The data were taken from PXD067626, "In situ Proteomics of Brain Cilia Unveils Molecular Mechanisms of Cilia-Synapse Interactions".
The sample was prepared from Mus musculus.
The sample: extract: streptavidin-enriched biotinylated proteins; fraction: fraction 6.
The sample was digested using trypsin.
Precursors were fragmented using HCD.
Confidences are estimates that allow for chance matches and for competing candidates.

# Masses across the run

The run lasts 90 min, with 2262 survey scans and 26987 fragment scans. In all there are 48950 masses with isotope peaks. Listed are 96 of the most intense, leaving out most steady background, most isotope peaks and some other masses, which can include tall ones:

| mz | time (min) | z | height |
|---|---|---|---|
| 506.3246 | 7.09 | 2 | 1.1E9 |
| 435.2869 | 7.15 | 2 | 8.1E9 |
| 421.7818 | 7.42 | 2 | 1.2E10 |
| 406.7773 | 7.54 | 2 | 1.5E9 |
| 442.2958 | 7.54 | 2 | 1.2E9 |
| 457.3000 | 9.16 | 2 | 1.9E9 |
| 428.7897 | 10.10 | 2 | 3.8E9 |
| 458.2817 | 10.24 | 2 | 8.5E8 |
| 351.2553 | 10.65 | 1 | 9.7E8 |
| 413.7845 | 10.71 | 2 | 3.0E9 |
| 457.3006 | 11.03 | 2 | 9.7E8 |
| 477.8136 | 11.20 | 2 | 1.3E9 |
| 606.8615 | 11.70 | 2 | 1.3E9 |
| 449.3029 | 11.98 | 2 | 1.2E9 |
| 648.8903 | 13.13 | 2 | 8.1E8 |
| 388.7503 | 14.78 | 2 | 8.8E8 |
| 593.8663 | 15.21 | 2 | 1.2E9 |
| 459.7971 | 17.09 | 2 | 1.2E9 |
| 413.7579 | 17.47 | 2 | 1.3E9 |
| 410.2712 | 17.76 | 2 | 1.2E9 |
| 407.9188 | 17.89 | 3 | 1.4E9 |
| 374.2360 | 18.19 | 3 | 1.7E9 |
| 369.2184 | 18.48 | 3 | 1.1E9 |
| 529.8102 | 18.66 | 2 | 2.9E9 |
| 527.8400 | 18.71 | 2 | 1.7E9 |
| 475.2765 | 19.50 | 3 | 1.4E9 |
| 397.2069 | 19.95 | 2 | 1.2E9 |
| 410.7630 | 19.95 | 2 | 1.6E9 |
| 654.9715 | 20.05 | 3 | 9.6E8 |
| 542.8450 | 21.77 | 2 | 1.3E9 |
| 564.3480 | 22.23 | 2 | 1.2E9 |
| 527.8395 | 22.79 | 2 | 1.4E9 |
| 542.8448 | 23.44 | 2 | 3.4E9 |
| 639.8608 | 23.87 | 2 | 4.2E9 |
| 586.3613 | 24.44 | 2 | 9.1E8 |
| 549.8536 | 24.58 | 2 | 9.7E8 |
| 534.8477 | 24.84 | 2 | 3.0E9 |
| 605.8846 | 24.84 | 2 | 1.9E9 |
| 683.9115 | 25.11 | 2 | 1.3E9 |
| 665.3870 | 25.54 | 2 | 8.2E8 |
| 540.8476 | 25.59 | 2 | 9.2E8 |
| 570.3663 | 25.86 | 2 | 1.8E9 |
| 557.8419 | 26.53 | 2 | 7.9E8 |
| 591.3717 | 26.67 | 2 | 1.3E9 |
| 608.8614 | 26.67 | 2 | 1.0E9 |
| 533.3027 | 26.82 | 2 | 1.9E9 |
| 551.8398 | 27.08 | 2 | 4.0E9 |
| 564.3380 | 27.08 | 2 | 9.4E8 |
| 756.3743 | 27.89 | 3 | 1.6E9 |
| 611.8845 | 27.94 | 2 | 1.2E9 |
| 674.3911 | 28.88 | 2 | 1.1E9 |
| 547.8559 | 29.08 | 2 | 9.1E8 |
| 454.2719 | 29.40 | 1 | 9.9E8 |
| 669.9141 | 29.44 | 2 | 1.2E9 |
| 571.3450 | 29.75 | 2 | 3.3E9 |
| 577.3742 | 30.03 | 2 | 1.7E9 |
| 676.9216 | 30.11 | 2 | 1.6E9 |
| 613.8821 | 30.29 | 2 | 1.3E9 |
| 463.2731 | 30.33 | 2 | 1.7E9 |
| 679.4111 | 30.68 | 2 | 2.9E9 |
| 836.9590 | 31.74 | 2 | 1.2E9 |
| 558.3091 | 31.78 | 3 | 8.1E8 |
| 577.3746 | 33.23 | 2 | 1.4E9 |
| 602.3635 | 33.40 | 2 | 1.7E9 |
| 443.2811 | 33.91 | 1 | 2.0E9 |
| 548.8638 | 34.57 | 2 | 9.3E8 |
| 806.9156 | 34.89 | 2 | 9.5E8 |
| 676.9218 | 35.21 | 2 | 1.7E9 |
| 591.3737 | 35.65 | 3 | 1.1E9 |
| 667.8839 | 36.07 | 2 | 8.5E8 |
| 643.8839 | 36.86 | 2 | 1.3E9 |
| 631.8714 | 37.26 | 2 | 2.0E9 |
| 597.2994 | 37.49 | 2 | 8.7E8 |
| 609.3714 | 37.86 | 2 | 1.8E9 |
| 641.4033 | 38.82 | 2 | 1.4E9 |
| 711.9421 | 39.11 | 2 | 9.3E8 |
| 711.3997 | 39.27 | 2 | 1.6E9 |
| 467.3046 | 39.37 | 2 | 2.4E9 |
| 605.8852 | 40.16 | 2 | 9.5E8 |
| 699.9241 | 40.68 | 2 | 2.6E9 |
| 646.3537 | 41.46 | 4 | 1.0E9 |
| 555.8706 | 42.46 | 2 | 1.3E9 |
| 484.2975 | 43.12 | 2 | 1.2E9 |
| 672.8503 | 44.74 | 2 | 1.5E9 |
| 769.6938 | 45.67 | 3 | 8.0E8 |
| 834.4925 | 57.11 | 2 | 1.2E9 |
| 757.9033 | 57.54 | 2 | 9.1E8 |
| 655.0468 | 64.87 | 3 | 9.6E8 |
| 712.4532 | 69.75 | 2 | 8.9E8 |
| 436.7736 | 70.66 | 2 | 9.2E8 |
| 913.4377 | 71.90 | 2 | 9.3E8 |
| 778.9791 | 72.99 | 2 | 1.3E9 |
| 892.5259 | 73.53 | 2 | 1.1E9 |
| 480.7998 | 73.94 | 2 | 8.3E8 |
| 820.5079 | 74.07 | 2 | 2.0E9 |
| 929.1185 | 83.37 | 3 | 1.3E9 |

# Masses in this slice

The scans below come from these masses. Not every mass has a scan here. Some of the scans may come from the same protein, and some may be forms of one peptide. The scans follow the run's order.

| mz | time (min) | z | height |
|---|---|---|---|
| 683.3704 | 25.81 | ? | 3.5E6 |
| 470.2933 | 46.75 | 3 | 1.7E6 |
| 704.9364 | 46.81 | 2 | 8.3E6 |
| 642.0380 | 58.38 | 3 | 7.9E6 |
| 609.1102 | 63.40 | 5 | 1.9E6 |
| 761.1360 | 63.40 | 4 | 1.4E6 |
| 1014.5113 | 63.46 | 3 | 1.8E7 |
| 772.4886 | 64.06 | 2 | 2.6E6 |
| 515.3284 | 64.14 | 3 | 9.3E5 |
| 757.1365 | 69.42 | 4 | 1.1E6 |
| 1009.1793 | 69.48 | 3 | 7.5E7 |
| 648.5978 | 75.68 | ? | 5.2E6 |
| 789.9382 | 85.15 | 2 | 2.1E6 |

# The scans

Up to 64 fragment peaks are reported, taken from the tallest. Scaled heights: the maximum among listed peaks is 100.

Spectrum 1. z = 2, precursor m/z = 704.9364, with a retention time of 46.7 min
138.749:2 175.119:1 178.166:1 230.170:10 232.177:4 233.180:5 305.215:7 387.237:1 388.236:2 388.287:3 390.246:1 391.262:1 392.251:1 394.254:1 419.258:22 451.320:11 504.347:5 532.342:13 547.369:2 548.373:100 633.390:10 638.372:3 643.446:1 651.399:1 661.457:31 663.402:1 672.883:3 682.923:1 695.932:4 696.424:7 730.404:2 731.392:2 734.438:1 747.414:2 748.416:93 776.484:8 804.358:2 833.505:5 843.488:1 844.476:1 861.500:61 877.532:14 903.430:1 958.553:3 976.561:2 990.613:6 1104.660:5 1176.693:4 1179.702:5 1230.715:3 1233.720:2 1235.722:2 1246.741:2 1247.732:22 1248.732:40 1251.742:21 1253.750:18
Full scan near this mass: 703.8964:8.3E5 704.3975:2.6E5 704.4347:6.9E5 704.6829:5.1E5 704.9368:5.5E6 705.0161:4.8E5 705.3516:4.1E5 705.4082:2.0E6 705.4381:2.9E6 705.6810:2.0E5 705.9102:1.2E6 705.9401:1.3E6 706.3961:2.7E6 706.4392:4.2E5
Top hit: [+304.2071]-NITDIPK[+304.2071]
Conf.: 99%
Also possible: -
Source protein: NADH dehydrogenase [ubiquinone] 1 alpha subcomplex assembly factor 4 (Ndufaf4, Q9D1H6)
Assigned peaks: 305.22 = intact tag, 391.26 = a1, 419.26 = b1, 451.32 = y1, 504.35 = a2, 532.34 = b2, 548.37 = y2, 633.39 = b3, 643.45 = y3-H2O, 661.46 = y3, 695.93 = p-H2O^2, 696.42 = p-NH3^2, 730.40 = b4-H2O, 731.39 = b4-NH3, 748.42 = b4, 776.48 = y4, 833.51 = a5, 843.49 = b5-H2O, 844.48 = b5-NH3, 861.50 = b5, 877.53 = y5, 958.55 = b6, 990.61 = y6

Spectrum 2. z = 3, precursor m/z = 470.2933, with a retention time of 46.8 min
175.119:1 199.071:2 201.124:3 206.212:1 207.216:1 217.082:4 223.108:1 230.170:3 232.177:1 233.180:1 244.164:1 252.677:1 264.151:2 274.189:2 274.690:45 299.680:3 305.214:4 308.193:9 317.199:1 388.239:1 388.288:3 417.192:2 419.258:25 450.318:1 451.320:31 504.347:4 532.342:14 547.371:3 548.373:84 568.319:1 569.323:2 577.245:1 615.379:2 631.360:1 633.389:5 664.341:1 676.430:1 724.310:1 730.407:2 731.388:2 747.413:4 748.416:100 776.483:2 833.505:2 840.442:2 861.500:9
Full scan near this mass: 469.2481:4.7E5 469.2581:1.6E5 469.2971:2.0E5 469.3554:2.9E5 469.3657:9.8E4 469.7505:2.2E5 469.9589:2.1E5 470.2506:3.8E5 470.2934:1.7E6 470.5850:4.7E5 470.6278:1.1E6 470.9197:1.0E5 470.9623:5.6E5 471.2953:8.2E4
Same neutral mass as scan 1, in a different charge state and at about the same time. Recurring here: scan 1's b1, b2, b3, b4, b5, y1, y2 and y4.
Top hit: [+304.2071]-NITDIPK[+304.2071]
Conf.: 98%
Also possible: -
Source protein: NADH dehydrogenase [ubiquinone] 1 alpha subcomplex assembly factor 4 (Ndufaf4, Q9D1H6)
Assigned peaks: 199.07 = internal TD-H2O, 217.08 = internal TD, 274.69 = y2^2, 305.21 = intact tag, 419.26 = b1, 451.32 = y1, 504.35 = a2, 532.34 = b2, 548.37 = y2, 615.38 = b3-H2O, 633.39 = b3, 730.41 = b4-H2O, 731.39 = b4-NH3, 748.42 = b4, 776.48 = y4, 833.51 = a5, 861.50 = b5

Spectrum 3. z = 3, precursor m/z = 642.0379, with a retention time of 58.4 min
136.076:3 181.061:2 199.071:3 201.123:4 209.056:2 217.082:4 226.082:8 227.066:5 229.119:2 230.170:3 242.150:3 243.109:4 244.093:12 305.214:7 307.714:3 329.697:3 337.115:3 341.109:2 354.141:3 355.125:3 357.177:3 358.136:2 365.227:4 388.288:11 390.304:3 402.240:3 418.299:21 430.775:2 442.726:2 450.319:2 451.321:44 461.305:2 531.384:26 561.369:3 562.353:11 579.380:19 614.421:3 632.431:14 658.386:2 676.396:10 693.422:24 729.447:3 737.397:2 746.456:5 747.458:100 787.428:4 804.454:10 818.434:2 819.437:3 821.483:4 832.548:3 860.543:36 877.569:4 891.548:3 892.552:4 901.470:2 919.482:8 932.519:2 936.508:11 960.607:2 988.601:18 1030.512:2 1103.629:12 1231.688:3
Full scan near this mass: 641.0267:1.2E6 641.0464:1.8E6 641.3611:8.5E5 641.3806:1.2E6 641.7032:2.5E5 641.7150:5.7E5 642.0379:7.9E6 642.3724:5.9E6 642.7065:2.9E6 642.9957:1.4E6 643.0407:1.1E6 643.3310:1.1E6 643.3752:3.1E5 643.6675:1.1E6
Top hit: [+304.2071]-LITDLQDQNQK[+304.2071]
Conf.: 99%
Also possible: -
Source protein: Kinesin-1 heavy chain (Kif5b, Q61768)
Assigned peaks: 199.07 = internal TD-H2O, 201.12 = internal DL-CO, 217.08 = internal TD, 229.12 = internal DL, 242.15 = internal LQ, 243.11 = internal QN, 244.09 = internal QD, 305.21 = intact tag, 357.18 = internal DLQ, 358.14 = internal DQN, 390.30 = a1, 418.30 = b1, 451.32 = y1, 531.38 = b2, 561.37 = y2-H2O, 562.35 = y2-NH3, 579.38 = y2, 614.42 = b3-H2O, 632.43 = b3, 676.40 = y3-NH3, 693.42 = y3, 729.45 = b4-H2O, 747.46 = b4, 804.45 = y4-NH3, 821.48 = y4, 832.55 = a5, 860.54 = b5, 919.48 = y5-NH3, 936.51 = y5, 960.61 = a6, 988.60 = b6, 1103.63 = b7, 1231.69 = b8

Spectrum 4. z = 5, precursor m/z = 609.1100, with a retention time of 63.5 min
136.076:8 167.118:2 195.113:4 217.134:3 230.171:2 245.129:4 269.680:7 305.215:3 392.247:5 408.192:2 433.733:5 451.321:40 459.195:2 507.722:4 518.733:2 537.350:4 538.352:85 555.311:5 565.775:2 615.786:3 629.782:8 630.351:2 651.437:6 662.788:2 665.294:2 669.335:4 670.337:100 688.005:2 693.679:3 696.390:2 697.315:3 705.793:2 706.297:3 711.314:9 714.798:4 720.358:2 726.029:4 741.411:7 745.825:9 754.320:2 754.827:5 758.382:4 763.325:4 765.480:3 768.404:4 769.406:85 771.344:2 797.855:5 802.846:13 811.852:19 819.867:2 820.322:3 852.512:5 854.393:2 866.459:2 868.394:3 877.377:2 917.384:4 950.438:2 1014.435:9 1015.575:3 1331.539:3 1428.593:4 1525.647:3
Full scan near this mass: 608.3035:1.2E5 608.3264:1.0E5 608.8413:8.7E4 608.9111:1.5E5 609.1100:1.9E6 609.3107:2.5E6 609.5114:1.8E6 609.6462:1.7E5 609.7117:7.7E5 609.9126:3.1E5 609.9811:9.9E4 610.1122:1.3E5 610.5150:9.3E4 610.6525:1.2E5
Top hit: [+304.2071]-SYDVPPPPM[+15.9949]EPDHPFYSNISK[+304.2071]
Conf.: 99%
Also possible: -
Source protein: Phosphoglycerate mutase 1 (Pgam1, Q9DBJ1)
Assigned peaks: 136.08 = imm Y, 167.12 = internal PP-CO, 195.11 = internal PP, 217.13 = internal PF-CO, 245.13 = internal PF, 269.68 = y2^2, 305.22 = intact tag, 392.25 = b1, 408.19 = internal PFY, 451.32 = y1, 538.35 = y2, 555.31 = b2, 630.35 = y8^2, 651.44 = y3, 665.29 = internal PPPPM[+15.9949]E, 670.34 = b3, 693.68 = y15^3, 726.03 = y16^3, 741.41 = a4, 758.38 = y17^3, 765.48 = y4, 769.41 = b4, 852.51 = y5, 866.46 = b5, 1015.58 = y6

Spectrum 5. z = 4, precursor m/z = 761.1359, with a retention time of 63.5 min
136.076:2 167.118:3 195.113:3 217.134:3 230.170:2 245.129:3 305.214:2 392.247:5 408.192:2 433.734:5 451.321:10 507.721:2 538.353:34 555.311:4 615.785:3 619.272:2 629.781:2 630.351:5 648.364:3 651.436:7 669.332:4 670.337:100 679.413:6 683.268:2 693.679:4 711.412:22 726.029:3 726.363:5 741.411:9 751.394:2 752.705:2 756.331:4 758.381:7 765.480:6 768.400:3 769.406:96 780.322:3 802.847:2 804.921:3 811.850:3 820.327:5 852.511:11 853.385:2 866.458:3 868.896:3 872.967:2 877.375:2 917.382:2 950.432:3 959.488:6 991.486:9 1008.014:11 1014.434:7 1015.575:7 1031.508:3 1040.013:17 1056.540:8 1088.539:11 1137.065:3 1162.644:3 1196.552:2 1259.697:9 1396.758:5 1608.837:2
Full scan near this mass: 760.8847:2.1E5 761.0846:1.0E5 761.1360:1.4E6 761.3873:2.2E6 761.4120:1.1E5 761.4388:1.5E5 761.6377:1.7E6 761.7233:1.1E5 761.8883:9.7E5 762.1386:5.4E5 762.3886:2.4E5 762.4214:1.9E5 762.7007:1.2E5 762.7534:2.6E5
Same neutral mass as scan 4, in a different charge state and at about the same time. The peaks in common include that scan's y3, y4, y5, y6, y8^2, y15^3, y16^3 and y17^3.
Top hit: [+304.2071]-SYDVPPPPM[+15.9949]EPDHPFYSNISK[+304.2071]
Conf.: 99%
Also possible: -
Source protein: Phosphoglycerate mutase 1 (Pgam1, Q9DBJ1)
Assigned peaks: 136.08 = imm Y, 167.12 = internal PP-CO, 195.11 = internal PP, 217.13 = internal PF-CO, 245.13 = internal PF, 305.21 = intact tag, 392.25 = b1, 408.19 = internal PFY, 451.32 = y1, 538.35 = y2, 555.31 = b2, 630.35 = y8^2, 651.44 = y3, 670.34 = b3, 683.27 = internal PPM[+15.9949]EPD, 693.68 = y15^3, 726.03 = y16^3, 726.36 = y16^3+i, 741.41 = a4, 751.39 = b4-H2O, 758.38 = y17^3, 765.48 = y4, 769.41 = b4, 804.92 = y11^2, 852.51 = y5, 866.46 = b5, 959.49 = y14-CH4SO^2, 991.49 = y14^2, 1008.01 = y15-CH4SO^2, 1015.58 = y6, 1031.51 = y15-NH3^2, 1040.01 = y15^2, 1056.54 = y16-CH4SO^2, 1088.54 = y16^2, 1137.07 = y17^2, 1162.64 = y7, 1259.70 = y8, 1396.76 = y9, 1608.84 = y11

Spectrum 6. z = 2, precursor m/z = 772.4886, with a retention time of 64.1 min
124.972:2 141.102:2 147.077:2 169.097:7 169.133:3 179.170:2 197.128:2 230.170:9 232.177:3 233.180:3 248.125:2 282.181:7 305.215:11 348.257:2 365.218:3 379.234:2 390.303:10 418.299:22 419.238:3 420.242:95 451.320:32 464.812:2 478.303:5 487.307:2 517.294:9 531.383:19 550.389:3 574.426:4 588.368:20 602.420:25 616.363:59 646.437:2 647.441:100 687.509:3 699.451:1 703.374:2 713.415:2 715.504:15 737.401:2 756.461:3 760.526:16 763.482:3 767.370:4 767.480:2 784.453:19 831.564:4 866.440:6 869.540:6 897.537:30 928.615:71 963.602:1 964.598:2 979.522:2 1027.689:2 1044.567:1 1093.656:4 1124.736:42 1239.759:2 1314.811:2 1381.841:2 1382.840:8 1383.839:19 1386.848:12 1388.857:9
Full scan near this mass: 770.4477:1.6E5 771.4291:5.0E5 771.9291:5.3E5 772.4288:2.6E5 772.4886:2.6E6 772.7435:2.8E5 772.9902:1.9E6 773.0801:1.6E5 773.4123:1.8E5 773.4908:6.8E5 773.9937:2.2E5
Top hit: [+304.2071]-DPVPALPVK[+304.2071]
Conf.: 99%
Also possible: -
Source protein: NADH dehydrogenase [ubiquinone] 1 alpha subcomplex assembly factor 4 (Ndufaf4, Q9D1H6)
Assigned peaks: 141.10 = internal PA-CO, 169.10 = internal PA, 169.13 = internal PV-CO, 197.13 = internal PV, 282.18 = internal PAL, 305.22 = intact tag, 365.22 = internal PVPA, 379.23 = internal PALP, 420.24 = b1, 451.32 = y1, 464.81 = y6^2, 478.30 = internal PVPAL, 517.29 = b2, 550.39 = y2, 588.37 = a3, 616.36 = b3, 647.44 = y3, 713.42 = b4, 756.46 = a5, 760.53 = y4, 763.48 = p-H2O^2, 784.45 = b5, 831.56 = y5, 869.54 = a6, 897.54 = b6, 928.62 = y6, 1027.69 = y7, 1093.66 = b8, 1124.74 = y8

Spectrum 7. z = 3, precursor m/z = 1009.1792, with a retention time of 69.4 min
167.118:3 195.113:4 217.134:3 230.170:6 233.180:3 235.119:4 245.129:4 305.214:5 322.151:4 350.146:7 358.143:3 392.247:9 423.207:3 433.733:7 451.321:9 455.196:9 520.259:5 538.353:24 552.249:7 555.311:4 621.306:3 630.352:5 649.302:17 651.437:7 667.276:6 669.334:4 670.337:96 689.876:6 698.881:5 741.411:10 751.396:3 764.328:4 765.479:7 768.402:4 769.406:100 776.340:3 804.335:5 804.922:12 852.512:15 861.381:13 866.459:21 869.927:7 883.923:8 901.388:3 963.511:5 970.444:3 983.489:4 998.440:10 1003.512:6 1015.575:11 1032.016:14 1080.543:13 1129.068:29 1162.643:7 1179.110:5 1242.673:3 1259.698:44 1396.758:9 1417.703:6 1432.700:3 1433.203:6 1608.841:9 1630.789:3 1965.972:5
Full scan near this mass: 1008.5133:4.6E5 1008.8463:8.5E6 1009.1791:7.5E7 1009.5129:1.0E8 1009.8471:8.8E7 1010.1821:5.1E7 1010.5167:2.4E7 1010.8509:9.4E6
Relative to scan 4, this peptide measures about 16.00 Da lighter. Recurring here: scan 4's b5, y1, y2, y3, y4, y5, y6 and y8^2.
Top hit: [+304.2071]-SYDVPPPPMEPDHPFYSNISK[+304.2071]
Conf.: 99%
Also possible: -
Source protein: Phosphoglycerate mutase 1 (Pgam1, Q9DBJ1)
Assigned peaks: 167.12 = internal PP-CO, 195.11 = internal PP, 217.13 = internal PF-CO, 235.12 = internal HP, 245.13 = internal PF, 305.21 = intact tag, 350.15 = internal PDH, 358.14 = internal PME, 392.25 = b1, 423.21 = internal PPPM, 451.32 = y1, 455.20 = internal PPME, 520.26 = internal PPPPM, 538.35 = y2, 552.25 = internal PPPME, 555.31 = b2, 630.35 = y8^2, 649.30 = internal PPPPME, 651.44 = y3, 667.28 = internal PPMEPD, 670.34 = b3, 689.88 = y9-H2O^2, 698.88 = y9^2, 741.41 = a4, 751.40 = b4-H2O, 765.48 = y4, 769.41 = b4, 804.92 = y11^2, 852.51 = y5, 866.46 = b5, 883.92 = b13^2, 963.51 = b6, 983.49 = y14^2, 1003.51 = p-NH3^3, 1015.58 = y6, 1032.02 = y15^2, 1080.54 = y16^2, 1129.07 = y17^2, 1162.64 = y7, 1242.67 = y8-NH3, 1259.70 = y8, 1396.76 = y9, 1417.70 = b10, 1608.84 = y11, 1965.97 = y14

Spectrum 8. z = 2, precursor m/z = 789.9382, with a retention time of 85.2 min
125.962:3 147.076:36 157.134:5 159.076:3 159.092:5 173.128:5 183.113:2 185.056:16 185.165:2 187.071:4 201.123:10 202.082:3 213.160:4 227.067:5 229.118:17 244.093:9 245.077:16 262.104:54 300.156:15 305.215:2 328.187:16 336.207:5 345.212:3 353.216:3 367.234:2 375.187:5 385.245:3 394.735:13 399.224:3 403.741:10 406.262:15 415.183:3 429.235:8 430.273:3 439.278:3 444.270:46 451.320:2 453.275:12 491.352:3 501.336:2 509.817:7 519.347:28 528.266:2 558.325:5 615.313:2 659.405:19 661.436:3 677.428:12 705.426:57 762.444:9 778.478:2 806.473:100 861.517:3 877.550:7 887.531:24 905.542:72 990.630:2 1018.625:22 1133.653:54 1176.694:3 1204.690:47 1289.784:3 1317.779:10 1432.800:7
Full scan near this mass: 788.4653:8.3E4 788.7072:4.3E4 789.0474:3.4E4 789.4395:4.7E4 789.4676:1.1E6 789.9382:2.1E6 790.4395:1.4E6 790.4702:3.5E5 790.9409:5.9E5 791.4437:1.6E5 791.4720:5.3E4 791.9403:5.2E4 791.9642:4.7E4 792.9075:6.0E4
Top hit: [+304.2071]-TLWTVLDAIDQ
Conf.: 99%
Also possible: -
Source protein: Phosphoglycerate mutase 1 (Pgam1, Q9DBJ1)
Assigned peaks: 147.08 = y1, 159.08 = internal DA-CO, 159.09 = imm W, 173.13 = internal TV-CO, 183.11 = internal TV-H2O, 185.17 = internal VL-CO, 187.07 = internal DA, 201.12 = internal TV, 213.16 = internal VL, 229.12 = internal LD, 244.09 = y2-H2O, 245.08 = y2-NH3, 262.10 = y2, 300.16 = internal LDA, 305.22 = intact tag, 328.19 = internal VLD, 375.19 = y3, 399.22 = internal VLDA, 406.26 = b1, 415.18 = internal DAID, 429.24 = internal TVLD, 491.35 = a2, 501.34 = b2-H2O, 519.35 = b2, 677.43 = a3, 705.43 = b3, 778.48 = a4, 806.47 = b4, 877.55 = a5, 887.53 = b5-H2O, 905.54 = b5, 990.63 = a6, 1018.63 = b6, 1133.65 = b7, 1176.69 = a8, 1204.69 = b8, 1289.78 = a9, 1317.78 = b9, 1432.80 = b10

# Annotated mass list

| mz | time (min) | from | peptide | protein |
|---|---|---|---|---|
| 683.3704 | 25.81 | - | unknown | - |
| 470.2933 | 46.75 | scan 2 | [+304.2071]-NITDIPK[+304.2071] | Ndufaf4 |
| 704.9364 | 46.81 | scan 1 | [+304.2071]-NITDIPK[+304.2071] | Ndufaf4 |
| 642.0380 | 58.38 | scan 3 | [+304.2071]-LITDLQDQNQK[+304.2071] | Kif5b |
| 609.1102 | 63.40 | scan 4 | [+304.2071]-SYDVPPPPM[+15.9949]EPDHPFYSNISK[+304.2071] | Pgam1 |
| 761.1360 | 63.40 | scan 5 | [+304.2071]-SYDVPPPPM[+15.9949]EPDHPFYSNISK[+304.2071] | Pgam1 |
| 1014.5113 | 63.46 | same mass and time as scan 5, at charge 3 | [+304.2071]-SYDVPPPPM[+15.9949]EPDHPFYSNISK[+304.2071] | Pgam1 |
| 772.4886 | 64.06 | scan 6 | [+304.2071]-DPVPALPVK[+304.2071] | Ndufaf4 |
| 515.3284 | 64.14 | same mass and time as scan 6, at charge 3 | [+304.2071]-DPVPALPVK[+304.2071] | Ndufaf4 |
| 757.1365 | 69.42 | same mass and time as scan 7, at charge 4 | [+304.2071]-SYDVPPPPMEPDHPFYSNISK[+304.2071] | Pgam1 |
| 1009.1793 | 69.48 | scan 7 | [+304.2071]-SYDVPPPPMEPDHPFYSNISK[+304.2071] | Pgam1 |
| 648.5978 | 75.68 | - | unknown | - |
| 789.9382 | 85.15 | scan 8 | [+304.2071]-TLWTVLDAIDQ | Pgam1 |

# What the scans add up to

- Scans 1, 2 and 6: 2 peptides of NADH dehydrogenase [ubiquinone] 1 alpha subcomplex assembly factor 4 (Ndufaf4, Q9D1H6). These scans cover residues 74-82 and 103-109 of its 173 residues.
- Scans 4, 5, 7 and 8: 2 peptides of Phosphoglycerate mutase 1 (Pgam1, Q9DBJ1). These scans cover residues 66-76 and 118-138 of its 254 residues.